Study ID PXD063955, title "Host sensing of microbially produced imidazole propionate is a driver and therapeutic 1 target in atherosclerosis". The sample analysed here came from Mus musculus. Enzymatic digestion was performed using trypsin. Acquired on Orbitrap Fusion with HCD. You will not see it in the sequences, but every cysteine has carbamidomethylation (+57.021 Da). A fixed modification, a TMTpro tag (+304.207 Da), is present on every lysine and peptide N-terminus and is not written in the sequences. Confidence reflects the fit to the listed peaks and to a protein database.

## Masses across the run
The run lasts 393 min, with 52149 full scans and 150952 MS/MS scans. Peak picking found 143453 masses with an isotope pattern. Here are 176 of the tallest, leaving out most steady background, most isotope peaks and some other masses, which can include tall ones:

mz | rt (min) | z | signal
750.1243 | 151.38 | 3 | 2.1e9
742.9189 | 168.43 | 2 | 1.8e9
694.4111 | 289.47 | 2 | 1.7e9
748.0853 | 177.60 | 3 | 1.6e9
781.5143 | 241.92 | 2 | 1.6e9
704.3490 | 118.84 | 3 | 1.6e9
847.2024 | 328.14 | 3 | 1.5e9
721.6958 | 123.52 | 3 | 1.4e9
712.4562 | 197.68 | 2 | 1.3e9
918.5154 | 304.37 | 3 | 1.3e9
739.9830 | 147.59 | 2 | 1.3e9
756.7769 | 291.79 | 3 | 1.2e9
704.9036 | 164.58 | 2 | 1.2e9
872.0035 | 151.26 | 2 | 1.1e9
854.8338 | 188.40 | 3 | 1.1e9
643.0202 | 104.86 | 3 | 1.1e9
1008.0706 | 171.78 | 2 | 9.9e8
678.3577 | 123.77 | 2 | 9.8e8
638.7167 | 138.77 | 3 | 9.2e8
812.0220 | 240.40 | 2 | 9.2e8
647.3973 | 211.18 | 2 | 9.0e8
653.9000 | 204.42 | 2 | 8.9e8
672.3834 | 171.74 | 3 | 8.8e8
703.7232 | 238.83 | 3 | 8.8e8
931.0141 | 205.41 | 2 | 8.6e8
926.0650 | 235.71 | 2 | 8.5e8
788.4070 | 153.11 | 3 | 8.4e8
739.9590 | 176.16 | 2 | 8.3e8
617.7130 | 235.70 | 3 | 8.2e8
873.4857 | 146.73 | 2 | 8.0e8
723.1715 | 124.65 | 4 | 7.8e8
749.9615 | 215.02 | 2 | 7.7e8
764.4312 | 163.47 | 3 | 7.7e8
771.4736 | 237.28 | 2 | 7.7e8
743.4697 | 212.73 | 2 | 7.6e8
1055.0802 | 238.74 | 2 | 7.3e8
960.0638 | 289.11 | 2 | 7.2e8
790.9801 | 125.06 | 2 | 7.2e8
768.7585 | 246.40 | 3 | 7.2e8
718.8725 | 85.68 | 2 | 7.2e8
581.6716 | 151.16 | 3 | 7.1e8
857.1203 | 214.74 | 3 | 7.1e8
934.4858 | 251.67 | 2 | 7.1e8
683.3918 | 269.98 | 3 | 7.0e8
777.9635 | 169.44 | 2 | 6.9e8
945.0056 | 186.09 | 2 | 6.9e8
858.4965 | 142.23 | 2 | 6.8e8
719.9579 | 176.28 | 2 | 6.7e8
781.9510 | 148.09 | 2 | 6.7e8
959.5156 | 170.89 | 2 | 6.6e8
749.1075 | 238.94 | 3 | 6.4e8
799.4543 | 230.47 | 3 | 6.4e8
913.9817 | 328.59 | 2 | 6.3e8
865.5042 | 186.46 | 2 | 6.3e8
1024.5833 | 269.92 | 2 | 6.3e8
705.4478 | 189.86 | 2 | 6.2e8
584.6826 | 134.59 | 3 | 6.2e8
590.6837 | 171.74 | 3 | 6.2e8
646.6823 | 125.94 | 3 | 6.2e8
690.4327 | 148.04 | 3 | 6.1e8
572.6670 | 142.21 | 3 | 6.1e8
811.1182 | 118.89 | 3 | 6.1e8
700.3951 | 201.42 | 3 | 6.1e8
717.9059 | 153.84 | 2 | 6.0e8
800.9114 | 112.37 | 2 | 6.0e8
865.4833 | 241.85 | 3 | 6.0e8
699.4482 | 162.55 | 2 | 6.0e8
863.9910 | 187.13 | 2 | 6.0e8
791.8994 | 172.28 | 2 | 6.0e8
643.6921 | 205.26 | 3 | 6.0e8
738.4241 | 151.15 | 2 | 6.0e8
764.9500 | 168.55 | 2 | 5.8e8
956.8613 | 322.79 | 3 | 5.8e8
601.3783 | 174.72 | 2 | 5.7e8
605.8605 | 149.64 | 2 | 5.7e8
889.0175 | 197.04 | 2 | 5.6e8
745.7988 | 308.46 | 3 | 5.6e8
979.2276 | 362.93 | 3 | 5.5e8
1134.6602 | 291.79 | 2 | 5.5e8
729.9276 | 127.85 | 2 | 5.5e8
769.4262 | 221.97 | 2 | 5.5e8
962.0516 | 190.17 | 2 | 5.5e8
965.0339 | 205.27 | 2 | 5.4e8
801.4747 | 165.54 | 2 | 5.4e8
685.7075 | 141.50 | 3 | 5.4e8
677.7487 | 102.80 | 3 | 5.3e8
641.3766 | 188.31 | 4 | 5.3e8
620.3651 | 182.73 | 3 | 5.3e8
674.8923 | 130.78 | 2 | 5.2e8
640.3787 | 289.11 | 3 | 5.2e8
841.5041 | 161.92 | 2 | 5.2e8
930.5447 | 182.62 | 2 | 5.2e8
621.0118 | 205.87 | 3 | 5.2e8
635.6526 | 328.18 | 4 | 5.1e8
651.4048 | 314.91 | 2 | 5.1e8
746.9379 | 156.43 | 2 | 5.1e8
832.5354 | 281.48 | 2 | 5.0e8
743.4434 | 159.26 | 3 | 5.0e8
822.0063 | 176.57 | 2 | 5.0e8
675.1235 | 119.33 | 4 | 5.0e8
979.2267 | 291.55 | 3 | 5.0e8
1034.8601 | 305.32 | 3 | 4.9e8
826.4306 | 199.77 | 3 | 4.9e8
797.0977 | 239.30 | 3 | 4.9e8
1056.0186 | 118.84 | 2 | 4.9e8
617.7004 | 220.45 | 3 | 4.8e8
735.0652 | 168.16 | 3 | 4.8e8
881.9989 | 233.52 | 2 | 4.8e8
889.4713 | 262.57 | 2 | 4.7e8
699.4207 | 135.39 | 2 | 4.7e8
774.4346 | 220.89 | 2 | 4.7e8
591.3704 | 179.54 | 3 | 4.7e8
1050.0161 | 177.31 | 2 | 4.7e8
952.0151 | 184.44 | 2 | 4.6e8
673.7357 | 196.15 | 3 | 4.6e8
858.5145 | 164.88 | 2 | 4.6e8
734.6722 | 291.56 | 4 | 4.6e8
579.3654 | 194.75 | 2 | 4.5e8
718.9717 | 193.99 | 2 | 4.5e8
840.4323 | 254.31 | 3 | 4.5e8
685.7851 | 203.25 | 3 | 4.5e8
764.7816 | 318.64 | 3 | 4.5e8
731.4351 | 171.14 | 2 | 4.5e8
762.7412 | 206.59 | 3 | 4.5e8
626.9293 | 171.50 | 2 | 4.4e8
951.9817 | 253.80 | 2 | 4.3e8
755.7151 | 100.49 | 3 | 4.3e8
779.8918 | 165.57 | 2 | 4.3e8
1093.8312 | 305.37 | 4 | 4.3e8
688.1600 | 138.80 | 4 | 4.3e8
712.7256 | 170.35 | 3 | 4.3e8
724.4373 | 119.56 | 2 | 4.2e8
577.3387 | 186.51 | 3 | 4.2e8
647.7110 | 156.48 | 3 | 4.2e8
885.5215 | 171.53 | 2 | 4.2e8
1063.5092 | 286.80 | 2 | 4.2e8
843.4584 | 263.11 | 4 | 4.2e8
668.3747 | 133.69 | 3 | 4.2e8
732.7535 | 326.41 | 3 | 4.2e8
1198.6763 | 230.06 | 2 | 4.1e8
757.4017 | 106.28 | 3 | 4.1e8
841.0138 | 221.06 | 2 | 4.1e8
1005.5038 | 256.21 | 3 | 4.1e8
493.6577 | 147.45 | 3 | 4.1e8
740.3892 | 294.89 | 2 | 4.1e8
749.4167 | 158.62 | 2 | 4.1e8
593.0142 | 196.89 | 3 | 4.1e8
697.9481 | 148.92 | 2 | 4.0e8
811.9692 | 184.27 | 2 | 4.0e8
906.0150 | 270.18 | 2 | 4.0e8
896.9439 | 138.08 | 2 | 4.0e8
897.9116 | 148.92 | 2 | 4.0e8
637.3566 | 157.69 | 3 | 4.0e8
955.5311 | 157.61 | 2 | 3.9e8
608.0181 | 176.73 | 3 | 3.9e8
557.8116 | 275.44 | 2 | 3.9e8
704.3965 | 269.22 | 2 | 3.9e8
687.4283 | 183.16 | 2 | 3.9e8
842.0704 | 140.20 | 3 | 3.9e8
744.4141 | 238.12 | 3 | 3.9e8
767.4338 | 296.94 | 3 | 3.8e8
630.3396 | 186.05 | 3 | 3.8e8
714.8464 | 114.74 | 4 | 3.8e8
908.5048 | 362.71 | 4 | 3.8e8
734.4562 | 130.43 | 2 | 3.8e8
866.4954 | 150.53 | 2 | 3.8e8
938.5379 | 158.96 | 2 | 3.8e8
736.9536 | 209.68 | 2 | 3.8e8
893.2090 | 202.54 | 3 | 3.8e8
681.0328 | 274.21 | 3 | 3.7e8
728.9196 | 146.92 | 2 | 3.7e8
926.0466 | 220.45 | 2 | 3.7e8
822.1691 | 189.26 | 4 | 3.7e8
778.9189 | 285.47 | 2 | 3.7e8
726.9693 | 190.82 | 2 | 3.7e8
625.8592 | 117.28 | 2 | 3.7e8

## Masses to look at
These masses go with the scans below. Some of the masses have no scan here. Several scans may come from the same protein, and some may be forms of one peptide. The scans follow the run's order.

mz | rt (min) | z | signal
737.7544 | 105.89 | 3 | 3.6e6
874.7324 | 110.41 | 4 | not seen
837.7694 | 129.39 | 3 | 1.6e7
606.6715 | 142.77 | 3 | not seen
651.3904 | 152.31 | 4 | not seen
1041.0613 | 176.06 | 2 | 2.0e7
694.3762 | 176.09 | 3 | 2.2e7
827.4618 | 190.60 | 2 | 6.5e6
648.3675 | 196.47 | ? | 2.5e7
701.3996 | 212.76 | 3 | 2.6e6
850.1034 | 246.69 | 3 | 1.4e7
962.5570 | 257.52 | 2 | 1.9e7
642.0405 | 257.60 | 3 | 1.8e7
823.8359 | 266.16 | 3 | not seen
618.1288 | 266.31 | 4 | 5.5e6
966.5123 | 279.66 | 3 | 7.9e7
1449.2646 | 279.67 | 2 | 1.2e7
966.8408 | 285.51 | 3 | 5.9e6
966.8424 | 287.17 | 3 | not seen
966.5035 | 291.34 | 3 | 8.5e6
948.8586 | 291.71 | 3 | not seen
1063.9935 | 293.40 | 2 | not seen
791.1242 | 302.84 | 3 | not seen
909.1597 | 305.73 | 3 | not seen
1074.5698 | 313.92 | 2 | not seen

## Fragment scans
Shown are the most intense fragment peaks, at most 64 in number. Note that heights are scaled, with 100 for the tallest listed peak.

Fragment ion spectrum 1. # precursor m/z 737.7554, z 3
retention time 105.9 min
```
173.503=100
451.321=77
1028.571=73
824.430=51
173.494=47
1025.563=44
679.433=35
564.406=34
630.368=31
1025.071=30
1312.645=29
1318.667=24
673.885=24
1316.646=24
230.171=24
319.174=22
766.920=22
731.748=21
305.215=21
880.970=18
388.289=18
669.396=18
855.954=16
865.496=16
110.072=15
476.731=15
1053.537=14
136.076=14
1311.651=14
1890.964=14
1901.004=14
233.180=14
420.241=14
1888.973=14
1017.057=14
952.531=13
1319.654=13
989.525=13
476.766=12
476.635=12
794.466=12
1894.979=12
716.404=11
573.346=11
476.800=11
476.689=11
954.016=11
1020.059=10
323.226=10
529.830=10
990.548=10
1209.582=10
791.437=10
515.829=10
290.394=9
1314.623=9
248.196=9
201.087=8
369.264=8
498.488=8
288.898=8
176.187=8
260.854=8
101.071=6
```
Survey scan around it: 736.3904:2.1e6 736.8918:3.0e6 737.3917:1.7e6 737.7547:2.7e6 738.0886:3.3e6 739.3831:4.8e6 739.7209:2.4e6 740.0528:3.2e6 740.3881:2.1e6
Matched peaks:
* 451.32 = y1 +K
* 564.41 = y2 +I
* 679.43 = y3 +D
* 794.47 = y4 +D
* 865.50 = y5 +A
* 952.53 = y6 +S
* 476.77 = y6++
* 369.26 = b1++ +K
* 529.83 = b4++ +SSF
* 573.35 = b5++ +S
* 630.37 = b6++ +N
* 673.89 = b7++ +S
* 766.92 = b9++ +AD
* 824.43 = b10++ +D
* 880.97 = b11++ +I
* 731.75 = prec-H2O+++
* 305.22 = whole tag
Matches: {"KSSFSNSADDIK": "very high"}
Source protein: Chromobox protein homolog 5 (Cbx5, Q61686)

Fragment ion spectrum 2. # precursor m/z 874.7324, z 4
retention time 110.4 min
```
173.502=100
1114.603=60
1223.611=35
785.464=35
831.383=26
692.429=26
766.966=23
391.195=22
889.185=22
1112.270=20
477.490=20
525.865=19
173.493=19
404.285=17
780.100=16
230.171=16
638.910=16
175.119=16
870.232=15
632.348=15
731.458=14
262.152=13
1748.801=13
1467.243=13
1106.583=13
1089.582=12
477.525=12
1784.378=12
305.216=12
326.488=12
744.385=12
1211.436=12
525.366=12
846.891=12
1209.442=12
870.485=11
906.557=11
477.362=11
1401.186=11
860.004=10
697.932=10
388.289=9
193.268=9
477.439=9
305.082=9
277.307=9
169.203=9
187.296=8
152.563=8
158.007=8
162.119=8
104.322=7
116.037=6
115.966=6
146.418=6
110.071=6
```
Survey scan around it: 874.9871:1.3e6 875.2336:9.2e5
Matched peaks:
* 175.12 = y1 +R
* 262.15 = y2 +S
* 391.20 = y3 +E
* 831.38 = y7
* 632.35 = y8++ +K
* 1223.61 = y19++
* 404.29 = b1 +V
* 525.87 = b4++ +ITK
* 638.91 = b6++ +PE
* 731.46 = b8++ +GQ
* 860.00 = b10++ +EQ
* 889.19 = b16+++
* 870.23 = prec-H2O++++
* 870.49 = prec-NH3++++
* 305.22 = whole tag
Matches: {"VITKPEGQEQSQVAEKPVEDESR": "high"}
Source protein: Inter-alpha-trypsin inhibitor heavy chain H4 (ITIH4, Q3T052, Bos taurus), a common contaminant

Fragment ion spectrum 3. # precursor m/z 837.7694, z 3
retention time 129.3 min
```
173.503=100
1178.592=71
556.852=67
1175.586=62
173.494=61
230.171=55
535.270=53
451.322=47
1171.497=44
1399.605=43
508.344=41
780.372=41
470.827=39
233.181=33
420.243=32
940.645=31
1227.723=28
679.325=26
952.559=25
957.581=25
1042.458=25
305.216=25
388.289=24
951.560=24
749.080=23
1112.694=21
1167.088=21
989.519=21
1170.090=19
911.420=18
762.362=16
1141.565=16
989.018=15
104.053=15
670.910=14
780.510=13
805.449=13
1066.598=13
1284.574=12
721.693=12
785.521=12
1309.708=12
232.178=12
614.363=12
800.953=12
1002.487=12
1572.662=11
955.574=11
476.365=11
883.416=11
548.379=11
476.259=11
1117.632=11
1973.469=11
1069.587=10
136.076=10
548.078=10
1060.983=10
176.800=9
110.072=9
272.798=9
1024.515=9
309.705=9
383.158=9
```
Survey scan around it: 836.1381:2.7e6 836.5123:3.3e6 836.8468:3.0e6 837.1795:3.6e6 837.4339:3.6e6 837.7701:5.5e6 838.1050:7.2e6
Matched peaks:
* 451.32 = y1 +K
* 508.34 = y2 +G
* 940.65 = y3 +K
* 470.83 = y3++
* 1112.69 = y5 +GD
* 556.85 = y5++
* 1227.72 = y6 +D
* 614.36 = y6++
* 670.91 = y7++ +I
* 800.95 = y9++ +ME
* 989.02 = y13++
* 420.24 = b1 +D
* 535.27 = b2 +D
* 679.33 = b4 +GS
* 780.37 = b5 +T
* 911.42 = b6 +M
* 1042.46 = b7 +M
* 1171.50 = b8 +E
* 1284.57 = b9 +I
* 1399.61 = b10 +D
* 1002.49 = b13++ +GDK
* 762.36 = b5-H2O
* 883.42 = a6
* 104.05 = imm(M)
* 305.22 = whole tag
* 989.52 = y13++ isotope
Matches: {"DDGSTMMEIDGDKGK": "very high"}
Source protein: Actin-like protein 6A (Actl6a, Q9Z2N8)

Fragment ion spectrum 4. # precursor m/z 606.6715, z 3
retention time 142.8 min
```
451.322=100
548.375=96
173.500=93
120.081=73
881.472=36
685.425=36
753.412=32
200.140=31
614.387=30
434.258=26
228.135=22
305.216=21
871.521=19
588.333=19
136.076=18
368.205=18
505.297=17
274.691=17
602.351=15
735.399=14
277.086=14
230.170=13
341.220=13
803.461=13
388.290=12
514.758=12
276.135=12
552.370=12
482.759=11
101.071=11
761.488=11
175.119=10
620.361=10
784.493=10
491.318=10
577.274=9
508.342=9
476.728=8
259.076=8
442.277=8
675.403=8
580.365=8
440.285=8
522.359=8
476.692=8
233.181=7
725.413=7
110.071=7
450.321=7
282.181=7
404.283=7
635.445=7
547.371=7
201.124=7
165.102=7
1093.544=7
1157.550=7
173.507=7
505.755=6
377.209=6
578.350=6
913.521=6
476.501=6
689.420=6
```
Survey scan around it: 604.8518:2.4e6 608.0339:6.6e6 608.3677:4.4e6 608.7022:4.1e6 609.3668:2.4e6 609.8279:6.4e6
Matched peaks:
* 451.32 = y1 +K
* 548.38 = y2 +P
* 274.69 = y2++
* 434.26 = b1 +E
* 505.30 = b2 +A
* 753.41 = b4 +TF
* 881.47 = b5 +Q
* 1157.55 = b7 +M(+15.99)E
* 588.33 = b3-H2O
* 735.40 = b4-H2O
* 578.35 = a3
* 725.41 = a4
* 101.07 = imm(Q)
* 120.08 = imm(F)
* 305.22 = whole tag
Matches: {"EATFQM(+15.99)ELPK": "very high"}
Source protein: Inter-alpha-trypsin inhibitor heavy chain H4 (ITIH4, Q3T052, Bos taurus), a common contaminant

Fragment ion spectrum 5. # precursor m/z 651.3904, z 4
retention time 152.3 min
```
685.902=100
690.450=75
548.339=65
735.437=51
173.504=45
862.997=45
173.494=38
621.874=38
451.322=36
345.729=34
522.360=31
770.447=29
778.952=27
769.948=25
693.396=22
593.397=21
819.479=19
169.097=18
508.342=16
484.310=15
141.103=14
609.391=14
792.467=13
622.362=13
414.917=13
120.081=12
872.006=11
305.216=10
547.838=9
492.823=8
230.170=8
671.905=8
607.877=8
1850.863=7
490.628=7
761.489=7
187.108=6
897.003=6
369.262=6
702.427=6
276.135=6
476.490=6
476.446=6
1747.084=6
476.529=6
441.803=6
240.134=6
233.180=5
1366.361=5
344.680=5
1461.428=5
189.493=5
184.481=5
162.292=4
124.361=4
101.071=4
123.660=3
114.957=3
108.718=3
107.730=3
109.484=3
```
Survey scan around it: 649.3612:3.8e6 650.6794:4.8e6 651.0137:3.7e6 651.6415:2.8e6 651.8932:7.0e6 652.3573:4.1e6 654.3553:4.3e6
Matched peaks:
* 451.32 = y1 +K
* 522.36 = y2 +A
* 593.40 = y3 +A
* 690.45 = y4 +P
* 345.73 = y4++
* 761.49 = y5 +A
* 369.26 = b1++ +K
* 484.31 = b3++ +TE
* 548.34 = b4++ +Q
* 621.87 = b5++ +F
* 685.90 = b6++ +Q
* 735.44 = b7++ +V
* 778.95 = b8++ +S
* 872.01 = b10++ +VS
* 607.88 = y10-H2O++
* 671.91 = y11-H2O++
* 769.95 = b8-H2O++
* 770.45 = b8-NH3++
* 819.48 = b9-H2O++
* 863.00 = b10-H2O++
* 141.10 = internal-AP-CO
* 169.10 = internal-AP
* 187.11 = internal-VS
* 240.13 = internal-APA
* 276.14 = internal-QF
* 101.07 = imm(Q)
* 120.08 = imm(F)
* 305.22 = whole tag
Matches: {"KTEQFQVSVSVAPAAK": "very high"}
Source protein: Inter-alpha-trypsin inhibitor heavy chain H4 (ITIH4, Q3T052, Bos taurus), a common contaminant
Apparently also in the isolation window: SMVAVMDSDTTGK (3+), giving y2 508.34, y3 609.39, b3 622.36, b4 693.40, b5 792.47

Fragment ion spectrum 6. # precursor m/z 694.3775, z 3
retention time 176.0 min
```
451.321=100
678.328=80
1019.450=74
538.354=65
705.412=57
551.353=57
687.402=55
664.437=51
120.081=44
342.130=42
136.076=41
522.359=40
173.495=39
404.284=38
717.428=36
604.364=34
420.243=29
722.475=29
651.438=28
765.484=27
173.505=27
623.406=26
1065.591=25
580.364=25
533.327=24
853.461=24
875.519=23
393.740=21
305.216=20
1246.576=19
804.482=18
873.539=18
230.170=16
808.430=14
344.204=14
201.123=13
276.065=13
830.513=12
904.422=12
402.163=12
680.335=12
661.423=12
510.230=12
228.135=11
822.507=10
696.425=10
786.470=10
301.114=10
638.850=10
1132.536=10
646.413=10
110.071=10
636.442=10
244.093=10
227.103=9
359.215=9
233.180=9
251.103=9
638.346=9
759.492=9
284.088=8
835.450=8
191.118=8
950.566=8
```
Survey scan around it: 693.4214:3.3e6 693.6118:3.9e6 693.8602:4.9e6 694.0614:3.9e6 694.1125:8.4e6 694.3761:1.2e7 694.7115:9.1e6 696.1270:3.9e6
Matched peaks:
* 451.32 = y1 +K
* 538.35 = y2 +S
* 651.44 = y3 +I
* 722.48 = y4 +A
* 420.24 = b1 +D
* 678.33 = b3 +EE
* 904.42 = b5 +PE
* 1019.45 = b6 +D
* 1132.54 = b7 +I
* 1246.58 = b8 +N
* 342.13 = internal-PED
* 305.22 = whole tag
Matches: {"DEEPEDINIAISK": "high"}
Source protein: Keratinocyte-associated transmembrane protein 2 (Kct2, Q8K201) (or a close relative)
Apparently also in the isolation window: DLATVAFCDAQSTQEIHEK (4+), giving b2 533.33, y2 580.36, b3 604.36, b4 705.41, y3 717.43, b5 804.48, y4 830.51, b6 875.52

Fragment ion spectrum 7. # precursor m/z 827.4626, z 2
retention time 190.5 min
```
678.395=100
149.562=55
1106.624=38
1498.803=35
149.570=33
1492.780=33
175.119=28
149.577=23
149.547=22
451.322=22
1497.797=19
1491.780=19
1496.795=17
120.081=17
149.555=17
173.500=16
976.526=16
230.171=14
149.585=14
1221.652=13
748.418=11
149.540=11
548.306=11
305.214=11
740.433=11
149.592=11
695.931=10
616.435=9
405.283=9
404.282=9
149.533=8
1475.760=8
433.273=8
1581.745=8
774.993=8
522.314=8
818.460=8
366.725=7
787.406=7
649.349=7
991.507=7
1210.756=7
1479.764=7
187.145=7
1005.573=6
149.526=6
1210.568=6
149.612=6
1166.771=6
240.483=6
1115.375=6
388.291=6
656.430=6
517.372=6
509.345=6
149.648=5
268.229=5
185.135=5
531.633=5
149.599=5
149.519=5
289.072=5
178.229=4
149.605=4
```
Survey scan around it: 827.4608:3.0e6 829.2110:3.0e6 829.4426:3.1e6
Matched peaks:
* 175.12 = y1 +R
* 678.40 = y6
* 1005.57 = y9 +VID
* 1106.62 = y10 +T
* 1221.65 = y11 +D
* 433.27 = b1 +Q
* 548.31 = b2 +D
* 649.35 = b3 +T
* 748.42 = b4 +V
* 976.53 = b6 +ID
* 405.28 = a1
* 818.46 = prec-H2O++
* 120.08 = imm(F)
* 305.21 = whole tag
Matches: {"QDTVIDGSFIVR": "very high"}
Source protein: Inter-alpha-trypsin inhibitor heavy chain H4 (ITIH4, Q3T052, Bos taurus), a common contaminant

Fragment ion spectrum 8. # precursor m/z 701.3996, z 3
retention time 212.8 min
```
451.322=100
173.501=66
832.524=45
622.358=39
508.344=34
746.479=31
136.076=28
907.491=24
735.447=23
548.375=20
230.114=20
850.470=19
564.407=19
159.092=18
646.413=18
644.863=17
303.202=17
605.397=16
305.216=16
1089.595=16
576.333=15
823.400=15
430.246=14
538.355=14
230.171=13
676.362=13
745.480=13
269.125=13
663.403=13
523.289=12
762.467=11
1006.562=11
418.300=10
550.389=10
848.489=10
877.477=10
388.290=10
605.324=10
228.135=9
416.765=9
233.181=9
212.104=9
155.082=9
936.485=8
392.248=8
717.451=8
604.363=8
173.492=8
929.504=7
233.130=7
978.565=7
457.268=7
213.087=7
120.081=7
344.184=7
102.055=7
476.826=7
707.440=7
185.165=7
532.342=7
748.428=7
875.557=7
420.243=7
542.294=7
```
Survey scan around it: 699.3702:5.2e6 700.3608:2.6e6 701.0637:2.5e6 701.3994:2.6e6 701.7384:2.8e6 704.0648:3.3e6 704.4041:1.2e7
Matched peaks:
* 451.32 = y1 +K
* 564.41 = y2 +I
* 832.52 = y5 +PGN
* 416.77 = y5++
* 392.25 = b1 +S
* 523.29 = b2 +M
* 622.36 = b3 +V
* 735.45 = b4 +I
* 850.47 = b5 +D
* 907.49 = b6 +G
* 1006.56 = b7 +V
* 978.57 = y6-NH3
* 1089.60 = b8-H2O
* 269.13 = internal-PGN
* 136.08 = imm(Y)
* 305.22 = whole tag
Matches: {"SMVIDGVTYPGNIK": "very high"}
Source protein: Inter-alpha-trypsin inhibitor heavy chain H4 (ITIH4, Q3T052, Bos taurus), a common contaminant

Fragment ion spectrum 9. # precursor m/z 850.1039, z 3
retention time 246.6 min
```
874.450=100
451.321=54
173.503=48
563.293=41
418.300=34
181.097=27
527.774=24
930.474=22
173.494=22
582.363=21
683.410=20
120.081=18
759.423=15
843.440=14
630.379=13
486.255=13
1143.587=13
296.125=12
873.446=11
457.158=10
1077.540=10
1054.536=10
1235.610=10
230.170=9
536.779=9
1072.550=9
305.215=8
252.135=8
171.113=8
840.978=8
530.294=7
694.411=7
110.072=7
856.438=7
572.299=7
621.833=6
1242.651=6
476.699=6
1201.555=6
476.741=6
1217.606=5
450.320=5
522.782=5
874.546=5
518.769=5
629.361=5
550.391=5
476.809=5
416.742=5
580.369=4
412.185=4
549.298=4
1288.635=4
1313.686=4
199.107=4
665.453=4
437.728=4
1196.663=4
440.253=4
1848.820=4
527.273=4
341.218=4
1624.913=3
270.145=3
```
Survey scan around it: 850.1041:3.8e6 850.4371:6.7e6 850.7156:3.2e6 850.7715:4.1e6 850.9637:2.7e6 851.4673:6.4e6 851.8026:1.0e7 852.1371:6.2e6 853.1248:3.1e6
Matched peaks:
* 451.32 = y1 +K
* 582.36 = y2 +M
* 683.41 = y3 +T
* 843.44 = y4 +C
* 930.47 = y5 +S
* 1077.54 = y6 +F
* 1235.61 = y8 +GT
* 418.30 = b1 +L
* 630.38 = b3 +PD
* 759.42 = b4 +E
* 874.45 = b5 +D
* 1072.55 = b7 +PT
* 1143.59 = b8 +A
* 1242.65 = b9 +V
* 1313.69 = b10 +A
* 1217.61 = y8-H2O
* 1288.64 = y9-H2O
* 856.44 = b5-H2O
* 1054.54 = b7-H2O
* 171.11 = internal-AV
* 181.10 = internal-PT-H2O
* 199.11 = internal-PT
* 252.14 = internal-PTA-H2O
* 270.15 = internal-PTA
* 440.25 = internal-PTAVA
* 457.16 = internal-PDED
* 120.08 = imm(F)
* 305.22 = whole tag
Matches: {"LPDEDPTAVAGTFSCTMK": "very high"}
Source protein: Coatomer subunit gamma-2 (Copg2, Q9QXK3)

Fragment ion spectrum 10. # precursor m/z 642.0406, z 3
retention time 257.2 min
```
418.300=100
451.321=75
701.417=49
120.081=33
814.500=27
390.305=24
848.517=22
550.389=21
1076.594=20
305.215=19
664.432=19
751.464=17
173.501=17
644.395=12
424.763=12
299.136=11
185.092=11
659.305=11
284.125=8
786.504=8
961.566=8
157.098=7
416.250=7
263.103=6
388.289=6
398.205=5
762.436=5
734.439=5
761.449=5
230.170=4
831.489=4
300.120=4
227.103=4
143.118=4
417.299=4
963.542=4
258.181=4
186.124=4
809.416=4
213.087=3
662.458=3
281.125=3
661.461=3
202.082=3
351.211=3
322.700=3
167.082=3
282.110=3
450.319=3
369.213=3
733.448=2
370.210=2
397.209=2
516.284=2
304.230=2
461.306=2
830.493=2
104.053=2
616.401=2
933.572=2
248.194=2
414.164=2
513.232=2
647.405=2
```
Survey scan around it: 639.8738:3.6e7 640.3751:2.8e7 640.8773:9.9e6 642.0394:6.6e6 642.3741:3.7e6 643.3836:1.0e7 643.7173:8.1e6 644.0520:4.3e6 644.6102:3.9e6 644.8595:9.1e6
Matched peaks:
* 451.32 = y1 +K
* 550.39 = y2 +V
* 664.43 = y3 +N
* 751.46 = y4 +S
* 848.52 = y5 +P
* 424.76 = y5++
* 963.54 = y6 +D
* 418.30 = b1 +I
* 644.40 = b3 +PE
* 701.42 = b4 +G
* 814.50 = b5 +L
* 961.57 = b6 +F
* 1076.59 = b7 +D
* 647.41 = y3-NH3
* 733.45 = y4-H2O
* 734.44 = y4-NH3
* 831.49 = y5-NH3
* 416.25 = y5-NH3++
* 390.31 = a1
* 616.40 = a3
* 786.50 = a5
* 933.57 = a6
* 157.10 = internal-PS-CO
* 167.08 = internal-PS-H2O
* 185.09 = internal-PS
* 202.08 = internal-SN
* 213.09 = internal-DP
* 227.10 = internal-PE
* 263.10 = internal-FD
* 281.13 = internal-PSN-H2O
* 282.11 = internal-DPS-H2O
* 284.13 = internal-PEG
* 299.14 = internal-PSN
* 300.12 = internal-DPS
* 397.21 = internal-PEGL
* 398.21 = internal-PSNV
* 414.16 = internal-DPSN
* 659.31 = internal-PEGLFD
* 120.08 = imm(F)
* 305.22 = whole tag
Matches: {"IPEGLFDPSNVK": "very high"}
Source protein: Actin-like protein 6A (Actl6a, Q9Z2N8) (or a close relative)

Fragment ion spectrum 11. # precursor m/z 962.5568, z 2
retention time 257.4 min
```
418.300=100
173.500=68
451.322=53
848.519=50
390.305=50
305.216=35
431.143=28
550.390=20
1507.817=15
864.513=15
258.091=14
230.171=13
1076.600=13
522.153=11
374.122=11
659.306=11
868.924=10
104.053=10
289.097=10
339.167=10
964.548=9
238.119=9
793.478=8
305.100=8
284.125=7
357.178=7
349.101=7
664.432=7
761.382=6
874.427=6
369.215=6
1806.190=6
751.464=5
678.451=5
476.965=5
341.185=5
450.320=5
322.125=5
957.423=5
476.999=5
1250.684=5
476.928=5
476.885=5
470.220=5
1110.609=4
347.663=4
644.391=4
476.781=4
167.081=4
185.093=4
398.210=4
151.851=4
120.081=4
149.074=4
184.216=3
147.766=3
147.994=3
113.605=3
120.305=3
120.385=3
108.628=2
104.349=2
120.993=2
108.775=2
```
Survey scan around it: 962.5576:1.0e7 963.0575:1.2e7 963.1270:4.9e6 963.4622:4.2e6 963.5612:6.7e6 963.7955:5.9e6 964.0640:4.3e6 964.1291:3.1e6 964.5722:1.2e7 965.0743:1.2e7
Same neutral mass as scan 10, at another charge and at about the same time. Recurring here: scan 10's b1, b3, b7, y1, y2, y3, y4 and y5.
Matched peaks:
* 451.32 = y1 +K
* 550.39 = y2 +V
* 664.43 = y3 +N
* 751.46 = y4 +S
* 848.52 = y5 +P
* 1110.61 = y7 +FD
* 418.30 = b1 +I
* 644.39 = b3 +PE
* 1076.60 = b7
* 390.31 = a1
* 167.08 = internal-PS-H2O
* 185.09 = internal-PS
* 284.13 = internal-PEG
* 659.31 = internal-PEGLFD
* 120.08 = imm(F)
* 305.22 = whole tag
Matches: {"IPEGLFDPSNVK": "very high"}
Source protein: Actin-like protein 6A (Actl6a, Q9Z2N8) (or a close relative)

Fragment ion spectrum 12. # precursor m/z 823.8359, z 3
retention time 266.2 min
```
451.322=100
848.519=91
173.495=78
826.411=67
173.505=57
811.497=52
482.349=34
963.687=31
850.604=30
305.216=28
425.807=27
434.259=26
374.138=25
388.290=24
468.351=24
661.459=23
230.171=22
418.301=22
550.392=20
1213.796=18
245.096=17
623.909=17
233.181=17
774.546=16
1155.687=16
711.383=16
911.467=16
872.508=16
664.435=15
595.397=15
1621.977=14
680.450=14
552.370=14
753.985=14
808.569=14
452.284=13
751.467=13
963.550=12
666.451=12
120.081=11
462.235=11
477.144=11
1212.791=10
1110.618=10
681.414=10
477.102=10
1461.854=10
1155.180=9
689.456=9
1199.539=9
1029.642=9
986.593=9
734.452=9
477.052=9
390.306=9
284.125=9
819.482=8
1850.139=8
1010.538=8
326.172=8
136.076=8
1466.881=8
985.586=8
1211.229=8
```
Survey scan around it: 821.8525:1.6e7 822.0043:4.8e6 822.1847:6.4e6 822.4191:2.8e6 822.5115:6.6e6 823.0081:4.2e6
Compared with scan 10, the neutral mass is about 545.39 Da heavier. Shared peaks include that scan's b1, y1, y2, y3, y4, y5 and y6. Moved by the same mass: scan 10's b7 to 1621.98 (b9 here).
Matched peaks:
* 451.32 = y1 +K
* 550.39 = y2 +V
* 664.44 = y3 +N
* 751.47 = y4 +S
* 848.52 = y5 +P
* 963.55 = y6 +D
* 1110.62 = y7 +F
* 418.30 = b1 +L
* 850.60 = b2 +K
* 425.81 = b2++
* 963.69 = b3 +I
* 482.35 = b3++
* 595.40 = b5++ +PE
* 623.91 = b6++ +G
* 680.45 = b7++ +L
* 753.99 = b8++ +F
* 1621.98 = b9 +D
* 811.50 = b9++
* 390.31 = a1
* 284.13 = internal-PEG
* 120.08 = imm(F)
* 305.22 = whole tag
Matches: {"LKIPEGLFDPSNVK": "very high"}
Source protein: Actin-like protein 6A (Actl6a, Q9Z2N8)

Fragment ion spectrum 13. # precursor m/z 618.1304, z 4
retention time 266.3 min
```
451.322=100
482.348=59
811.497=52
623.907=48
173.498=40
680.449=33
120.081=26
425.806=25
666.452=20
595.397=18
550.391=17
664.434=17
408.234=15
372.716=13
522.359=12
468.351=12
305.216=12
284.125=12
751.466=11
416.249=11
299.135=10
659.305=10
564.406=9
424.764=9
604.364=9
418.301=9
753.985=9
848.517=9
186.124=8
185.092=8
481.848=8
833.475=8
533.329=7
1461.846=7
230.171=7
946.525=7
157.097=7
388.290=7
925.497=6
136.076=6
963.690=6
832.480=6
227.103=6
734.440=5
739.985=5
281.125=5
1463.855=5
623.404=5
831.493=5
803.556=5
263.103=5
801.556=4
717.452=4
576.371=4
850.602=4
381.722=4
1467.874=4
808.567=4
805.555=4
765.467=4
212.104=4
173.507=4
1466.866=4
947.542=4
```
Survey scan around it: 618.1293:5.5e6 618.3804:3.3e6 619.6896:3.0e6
Same neutral mass as scan 12, in a different charge state and at about the same time. Recurring here: that scan's b7++, b8++, b9++, y1, y2, y3, y4 and y5.
Matched peaks:
* 451.32 = y1 +K
* 550.39 = y2 +V
* 664.43 = y3 +N
* 751.47 = y4 +S
* 848.52 = y5 +P
* 424.76 = y5++
* 418.30 = b1 +L
* 850.60 = b2 +K
* 425.81 = b2++
* 963.69 = b3 +I
* 482.35 = b3++
* 595.40 = b5++ +PE
* 623.91 = b6++ +G
* 680.45 = b7++ +L
* 753.99 = b8++ +F
* 811.50 = b9++ +D
* 734.44 = y4-NH3
* 831.49 = y5-NH3
* 416.25 = y5-NH3++
* 946.53 = y6-NH3
* 522.36 = b4-NH3++
* 157.10 = internal-PS-CO
* 185.09 = internal-PS
* 227.10 = internal-PE
* 263.10 = internal-FD
* 281.13 = internal-PSN-H2O
* 284.13 = internal-PEG
* 299.14 = internal-PSN
* 659.31 = internal-PEGLFD
* 120.08 = imm(F)
* 305.22 = whole tag
Matches: {"LKIPEGLFDPSNVK": "very high"}
Source protein: Actin-like protein 6A (Actl6a, Q9Z2N8)

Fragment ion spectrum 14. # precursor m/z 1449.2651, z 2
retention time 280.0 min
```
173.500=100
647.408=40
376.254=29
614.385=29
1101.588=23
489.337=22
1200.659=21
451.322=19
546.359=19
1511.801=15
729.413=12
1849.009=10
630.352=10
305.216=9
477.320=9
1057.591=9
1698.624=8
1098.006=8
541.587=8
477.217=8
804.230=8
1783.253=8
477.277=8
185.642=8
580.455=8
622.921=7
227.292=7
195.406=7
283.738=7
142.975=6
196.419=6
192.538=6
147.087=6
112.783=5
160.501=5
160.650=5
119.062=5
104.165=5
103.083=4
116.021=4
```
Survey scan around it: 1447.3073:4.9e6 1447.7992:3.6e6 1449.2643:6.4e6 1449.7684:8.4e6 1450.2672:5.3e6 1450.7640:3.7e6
Matched peaks:
* 451.32 = y1 +K
* 614.39 = y2 +Y
* 729.41 = y3 +D
* 1057.59 = y6 +SLQ
* 1511.80 = y10
* 376.25 = b1 +A
* 489.34 = b2 +L
* 546.36 = b3 +G
* 647.41 = b4 +T
* 1101.59 = b8
* 1200.66 = b9 +V
* 305.22 = whole tag
Matches: {"ALGTPNNEVWPEVESLQDYK": "very high"}
Source protein: Cyclin-dependent kinase 1 (Cdk1, P11440)

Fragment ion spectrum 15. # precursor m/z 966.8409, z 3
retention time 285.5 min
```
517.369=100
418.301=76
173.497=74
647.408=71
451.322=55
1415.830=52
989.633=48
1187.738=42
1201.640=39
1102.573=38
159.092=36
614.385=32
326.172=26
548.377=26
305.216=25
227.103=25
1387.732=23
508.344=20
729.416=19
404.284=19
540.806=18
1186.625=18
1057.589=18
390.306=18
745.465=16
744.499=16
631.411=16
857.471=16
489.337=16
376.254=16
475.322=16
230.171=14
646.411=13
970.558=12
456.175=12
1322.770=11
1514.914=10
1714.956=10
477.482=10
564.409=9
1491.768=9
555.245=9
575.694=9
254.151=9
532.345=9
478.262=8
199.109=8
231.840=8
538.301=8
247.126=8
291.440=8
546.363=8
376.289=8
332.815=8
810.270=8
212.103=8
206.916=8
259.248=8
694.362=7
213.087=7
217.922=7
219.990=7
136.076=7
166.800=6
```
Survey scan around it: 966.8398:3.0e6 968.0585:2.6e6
Compared with scan 14, the neutral mass is about 0.99 Da heavier. The peaks in common include scan 14's b1, b2, b3, b4, y1, y2, y3 and y6. Shifted by that mass: scan 14's b8 to 1102.57, b9 to 1201.64.
Matched peaks:
* 451.32 = y1 +K
* 614.39 = y2 +Y
* 729.42 = y3 +D
* 857.47 = y4 +Q
* 970.56 = y5 +L
* 1057.59 = y6 +S
* 1186.63 = y7 +E
* 376.25 = b1 +A
* 489.34 = b2 +L
* 546.36 = b3 +G
* 647.41 = b4 +T
* 1102.57 = b8
* 1201.64 = b9 +V
* 1387.73 = b10 +W
* 326.17 = internal-PEV
* 456.18 = internal-PNN(+0.98)E
* 555.25 = internal-PNN(+0.98)EV
* 136.08 = imm(Y)
* 159.09 = imm(W)
* 305.22 = whole tag
Matches: {"ALGTPNN(+0.98)EVWPEVESLQDYK": "low", "ALGTPN(+0.98)NEVWPEVESLQDYK": "low"}
Same sequence; the site is what is uncertain.
Source protein: Cyclin-dependent kinase 1 (Cdk1, P11440)

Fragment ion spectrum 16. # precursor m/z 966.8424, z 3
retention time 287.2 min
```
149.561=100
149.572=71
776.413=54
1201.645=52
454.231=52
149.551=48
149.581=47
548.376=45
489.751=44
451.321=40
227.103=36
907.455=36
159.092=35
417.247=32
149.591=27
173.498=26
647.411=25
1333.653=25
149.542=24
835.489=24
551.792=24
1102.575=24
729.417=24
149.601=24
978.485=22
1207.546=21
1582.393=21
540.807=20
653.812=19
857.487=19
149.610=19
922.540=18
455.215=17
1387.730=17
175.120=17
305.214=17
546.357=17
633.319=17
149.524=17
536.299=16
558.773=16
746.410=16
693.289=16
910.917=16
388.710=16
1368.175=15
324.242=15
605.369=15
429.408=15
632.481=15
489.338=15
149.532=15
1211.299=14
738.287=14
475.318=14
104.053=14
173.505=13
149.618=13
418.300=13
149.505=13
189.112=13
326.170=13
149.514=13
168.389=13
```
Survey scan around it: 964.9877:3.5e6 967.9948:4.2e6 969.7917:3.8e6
Matched peaks:
* 451.32 = y1 +K
* 729.42 = y3 +DY
* 857.49 = y4 +Q
* 489.34 = b2 +AL
* 546.36 = b3 +G
* 647.41 = b4 +T
* 1102.58 = b8
* 1201.65 = b9 +V
* 1387.73 = b10 +W
* 159.09 = imm(W)
* 305.21 = whole tag
Matches: {"ALGTPNN(+0.98)EVWPEVESLQDYK": "low", "ALGTPN(+0.98)NEVWPEVESLQDYK": "very low"}
Same sequence; the site is what is uncertain.
Source protein: Cyclin-dependent kinase 1 (Cdk1, P11440), if the peptide is right

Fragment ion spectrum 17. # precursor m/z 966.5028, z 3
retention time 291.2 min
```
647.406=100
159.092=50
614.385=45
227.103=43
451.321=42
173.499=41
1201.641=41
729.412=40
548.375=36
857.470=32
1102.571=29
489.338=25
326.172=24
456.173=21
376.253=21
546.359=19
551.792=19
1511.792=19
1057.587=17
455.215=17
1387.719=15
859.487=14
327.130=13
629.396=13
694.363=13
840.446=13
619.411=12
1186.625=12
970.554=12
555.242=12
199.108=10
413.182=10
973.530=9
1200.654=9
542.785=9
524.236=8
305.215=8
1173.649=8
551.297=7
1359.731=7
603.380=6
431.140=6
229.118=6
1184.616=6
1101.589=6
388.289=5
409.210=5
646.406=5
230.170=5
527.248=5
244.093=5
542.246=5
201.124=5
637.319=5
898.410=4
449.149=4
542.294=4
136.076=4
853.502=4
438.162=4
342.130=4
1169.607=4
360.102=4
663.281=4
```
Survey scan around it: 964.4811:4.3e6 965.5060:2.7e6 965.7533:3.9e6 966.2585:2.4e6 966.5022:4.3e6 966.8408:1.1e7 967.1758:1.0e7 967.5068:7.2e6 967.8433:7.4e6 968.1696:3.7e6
The same neutral mass as scan 14, in a different charge state, but 11 min later. The peaks in common include scan 14's b4, b8, b9, y1, y2, y3, y6 and y10.
Matched peaks:
* 451.32 = y1 +K
* 614.39 = y2 +Y
* 729.41 = y3 +D
* 857.47 = y4 +Q
* 970.55 = y5 +L
* 1057.59 = y6 +S
* 1186.63 = y7 +E
* 1511.79 = y10 +PEV
* 376.25 = b1 +A
* 489.34 = b2 +L
* 546.36 = b3 +G
* 647.41 = b4 +T
* 1101.59 = b8
* 1200.65 = b9 +V
* 840.45 = y4-NH3
* 1169.61 = y7-NH3
* 629.40 = b4-H2O
* 619.41 = a4
* 199.11 = internal-TP
* 201.12 = internal-SL
* 227.10 = internal-PE
* 229.12 = internal-EV
* 244.09 = internal-NE
* 326.17 = internal-PEV
* 413.18 = internal-WPE
* 455.22 = internal-PEVE
* 542.25 = internal-PEVES
* 136.08 = imm(Y)
* 159.09 = imm(W)
* 305.22 = whole tag
Matches: {"ALGTPNNEVWPEVESLQDYK": "high"}
Source protein: Cyclin-dependent kinase 1 (Cdk1, P11440)

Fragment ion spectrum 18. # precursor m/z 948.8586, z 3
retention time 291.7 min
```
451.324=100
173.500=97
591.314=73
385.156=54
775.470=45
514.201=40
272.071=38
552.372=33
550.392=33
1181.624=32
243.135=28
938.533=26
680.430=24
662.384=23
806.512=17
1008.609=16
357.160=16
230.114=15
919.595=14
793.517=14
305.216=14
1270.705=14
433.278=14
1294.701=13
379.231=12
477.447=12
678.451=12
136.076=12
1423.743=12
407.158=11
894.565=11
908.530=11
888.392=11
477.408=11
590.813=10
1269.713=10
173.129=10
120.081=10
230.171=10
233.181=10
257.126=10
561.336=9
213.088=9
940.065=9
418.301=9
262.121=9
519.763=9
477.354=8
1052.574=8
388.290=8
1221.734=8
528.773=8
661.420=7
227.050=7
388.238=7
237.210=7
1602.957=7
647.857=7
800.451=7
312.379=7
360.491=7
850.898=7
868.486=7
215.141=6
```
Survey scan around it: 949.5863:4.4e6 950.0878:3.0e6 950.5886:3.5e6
Matched peaks: none made
Matches: unassigned

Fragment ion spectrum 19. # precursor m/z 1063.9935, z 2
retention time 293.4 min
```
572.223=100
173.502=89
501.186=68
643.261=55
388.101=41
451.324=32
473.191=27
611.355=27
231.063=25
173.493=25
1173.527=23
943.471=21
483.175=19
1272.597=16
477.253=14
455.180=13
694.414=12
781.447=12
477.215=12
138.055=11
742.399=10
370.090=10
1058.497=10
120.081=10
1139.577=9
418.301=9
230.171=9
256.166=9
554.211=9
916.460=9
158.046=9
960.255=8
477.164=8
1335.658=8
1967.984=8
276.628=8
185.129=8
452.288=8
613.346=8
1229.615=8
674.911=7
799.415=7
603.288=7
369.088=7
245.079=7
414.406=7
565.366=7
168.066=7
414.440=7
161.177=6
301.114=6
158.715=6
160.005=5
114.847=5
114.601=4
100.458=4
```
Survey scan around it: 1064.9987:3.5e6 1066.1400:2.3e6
Matched peaks: none made
Matches: not identified

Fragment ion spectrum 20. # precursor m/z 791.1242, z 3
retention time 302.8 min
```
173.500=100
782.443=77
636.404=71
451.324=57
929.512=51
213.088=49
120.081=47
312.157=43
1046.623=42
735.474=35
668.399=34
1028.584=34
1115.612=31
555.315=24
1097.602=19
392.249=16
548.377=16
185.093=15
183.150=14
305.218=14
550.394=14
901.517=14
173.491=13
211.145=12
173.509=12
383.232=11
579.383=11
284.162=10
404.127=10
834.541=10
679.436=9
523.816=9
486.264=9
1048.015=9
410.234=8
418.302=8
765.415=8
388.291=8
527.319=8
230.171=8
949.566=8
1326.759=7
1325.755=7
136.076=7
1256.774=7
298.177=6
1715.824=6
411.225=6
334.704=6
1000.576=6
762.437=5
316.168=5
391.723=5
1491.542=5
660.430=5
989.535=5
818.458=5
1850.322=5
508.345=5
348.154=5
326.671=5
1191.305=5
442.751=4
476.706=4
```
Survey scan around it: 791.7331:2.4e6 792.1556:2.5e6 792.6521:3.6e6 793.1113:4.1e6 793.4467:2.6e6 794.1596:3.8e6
Matched peaks:
* 451.32 = y1 +K
* 579.38 = y2 +Q
* 636.40 = y3 +G
* 735.47 = y4 +V
* 834.54 = y5 +V
* 949.57 = y6 +D
* 1046.62 = y7 +P
* 523.82 = y7++
* 1256.77 = y9 +PL
* 392.25 = b1 +S
* 555.32 = b2 +Y
* 668.40 = b3 +L
* 782.44 = b4 +N
* 929.51 = b5 +F
* 1028.58 = b6 +V
* 1115.61 = b7 +S
* 1325.76 = b9 +PL
* 1326.76 = y10-NH3
* 765.42 = b4-NH3
* 1097.60 = b7-H2O
* 527.32 = a2
* 901.52 = a5
* 183.15 = internal-PL-CO
* 185.09 = internal-SP
* 211.15 = internal-PL
* 213.09 = internal-PD
* 284.16 = internal-VSP
* 298.18 = internal-SPL
* 312.16 = internal-PDV
* 411.23 = internal-PDVV
* 120.08 = imm(F)
* 136.08 = imm(Y)
* 305.22 = whole tag
Matches: {"SYLNFVSPLPDVVGQK": "very high"}
Source protein: Zinc finger protein 281 (Znf281, Q99LI5)

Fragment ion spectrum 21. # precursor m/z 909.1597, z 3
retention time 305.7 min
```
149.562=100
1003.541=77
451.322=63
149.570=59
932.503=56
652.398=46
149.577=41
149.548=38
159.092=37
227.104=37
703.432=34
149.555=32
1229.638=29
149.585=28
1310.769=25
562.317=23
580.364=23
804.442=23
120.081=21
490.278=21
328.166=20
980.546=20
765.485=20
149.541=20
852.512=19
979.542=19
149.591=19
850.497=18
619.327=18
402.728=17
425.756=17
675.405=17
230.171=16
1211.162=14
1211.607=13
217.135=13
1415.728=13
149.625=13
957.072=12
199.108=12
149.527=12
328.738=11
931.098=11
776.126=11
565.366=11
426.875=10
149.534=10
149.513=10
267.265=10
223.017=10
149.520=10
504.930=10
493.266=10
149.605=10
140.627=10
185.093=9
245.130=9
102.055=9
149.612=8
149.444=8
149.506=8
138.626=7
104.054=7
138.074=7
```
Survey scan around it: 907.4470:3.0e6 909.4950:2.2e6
Matched peaks:
* 451.32 = y1 +K
* 565.37 = y2 +N
* 652.40 = y3 +S
* 765.49 = y4 +I
* 852.51 = y5 +S
* 1310.77 = y9
* 562.32 = b3 +AGE
* 675.41 = b4 +L
* 804.44 = b5 +E
* 932.50 = b6 +Q
* 1003.54 = b7 +A
* 1229.64 = b9 +PE
* 1415.73 = b10 +W
* 102.06 = imm(E)
* 120.08 = imm(F)
* 159.09 = imm(W)
Matches: {"AGELEQAPEWPFTLSISNK": "very high"}
Source protein: Rhotekin (Rtkn, Q8C6B2)

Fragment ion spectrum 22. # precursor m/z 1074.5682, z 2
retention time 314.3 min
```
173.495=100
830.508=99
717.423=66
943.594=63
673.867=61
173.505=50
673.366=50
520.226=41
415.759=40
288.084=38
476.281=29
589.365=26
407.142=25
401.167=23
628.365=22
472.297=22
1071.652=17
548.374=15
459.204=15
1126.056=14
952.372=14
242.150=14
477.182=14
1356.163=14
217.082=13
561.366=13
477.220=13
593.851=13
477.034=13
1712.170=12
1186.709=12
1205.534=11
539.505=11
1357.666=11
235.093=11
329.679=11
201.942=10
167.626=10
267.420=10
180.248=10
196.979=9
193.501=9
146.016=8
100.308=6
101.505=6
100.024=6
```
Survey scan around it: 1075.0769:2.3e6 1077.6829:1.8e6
Matched peaks:
* 235.09 = y2 +DT
* 407.14 = y4 +N(+0.98)G
* 520.23 = y5 +L
* 476.28 = b2 +GN
* 589.37 = b3 +L
* 717.42 = b4 +Q
* 830.51 = b5 +L
* 943.59 = b6 +L
* 1071.65 = b7 +Q
* 217.08 = y2-H2O
* 561.37 = a3
* 288.08 = internal-N(+0.98)GD
* 401.17 = internal-LN(+0.98)GD
* 459.20 = internal-NCLA
Matches: {"GNLQLLQNCLAVLN(+0.98)GDT": "high"}
Source protein: Sorting nexin-6 (Snx6, Q6P8X1)

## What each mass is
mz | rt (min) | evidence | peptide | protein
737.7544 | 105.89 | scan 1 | KSSFSNSADDIK | Cbx5
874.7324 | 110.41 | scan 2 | VITKPEGQEQSQVAEKPVEDESR | ITIH4 of Bos taurus, a contaminant
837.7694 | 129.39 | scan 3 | DDGSTMMEIDGDKGK | Actl6a
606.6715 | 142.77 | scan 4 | EATFQM(+15.99)ELPK | ITIH4 of Bos taurus, a contaminant
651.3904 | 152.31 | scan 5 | KTEQFQVSVSVAPAAK | ITIH4 of Bos taurus, a contaminant
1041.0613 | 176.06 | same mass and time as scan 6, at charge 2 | DEEPEDINIAISK | Kct2 (or a close relative)
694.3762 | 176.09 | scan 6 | DEEPEDINIAISK | Kct2 (or a close relative)
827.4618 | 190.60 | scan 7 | QDTVIDGSFIVR | ITIH4 of Bos taurus, a contaminant
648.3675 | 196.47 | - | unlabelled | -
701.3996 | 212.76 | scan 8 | SMVIDGVTYPGNIK | ITIH4 of Bos taurus, a contaminant
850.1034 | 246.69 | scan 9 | LPDEDPTAVAGTFSCTMK | Copg2
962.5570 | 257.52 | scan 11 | IPEGLFDPSNVK | Actl6a (or a close relative)
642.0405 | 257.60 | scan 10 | IPEGLFDPSNVK | Actl6a (or a close relative)
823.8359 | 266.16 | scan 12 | LKIPEGLFDPSNVK | Actl6a
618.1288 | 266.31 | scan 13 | LKIPEGLFDPSNVK | Actl6a
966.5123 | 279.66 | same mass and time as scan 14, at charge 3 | ALGTPNNEVWPEVESLQDYK | Cdk1
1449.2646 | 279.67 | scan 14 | ALGTPNNEVWPEVESLQDYK | Cdk1
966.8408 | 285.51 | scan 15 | ALGTPNN(+0.98)EVWPEVESLQDYK (site uncertain) | Cdk1
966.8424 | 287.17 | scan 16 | ALGTPNN(+0.98)EVWPEVESLQDYK (only a guess) | Cdk1, if the peptide is right
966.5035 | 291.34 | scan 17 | ALGTPNNEVWPEVESLQDYK | Cdk1
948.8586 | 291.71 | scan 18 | unlabelled | -
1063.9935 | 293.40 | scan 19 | unlabelled | -
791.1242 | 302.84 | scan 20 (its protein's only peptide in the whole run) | SYLNFVSPLPDVVGQK | Znf281 (rests on one peptide)
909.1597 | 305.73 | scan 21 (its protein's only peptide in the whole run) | AGELEQAPEWPFTLSISNK | Rtkn (rests on one peptide)
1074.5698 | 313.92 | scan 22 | GNLQLLQNCLAVLN(+0.98)GDT | Snx6

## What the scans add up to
- Scans 2, 4, 5, 7 and 8: 5 peptides of Inter-alpha-trypsin inhibitor heavy chain H4 (ITIH4, Q3T052, Bos taurus), a common contaminant. These scans cover residues 67-76, 84-97, 125-140, 230-241 and 593-615 of its 916 residues.
- Scans 3, 10, 11, 12 and 13: 3 peptides of Actin-like protein 6A (Actl6a, Q9Z2N8). These scans cover residues 48-62 and 302-315 of its 429 residues. 1 of the peptides could also come from a close relative.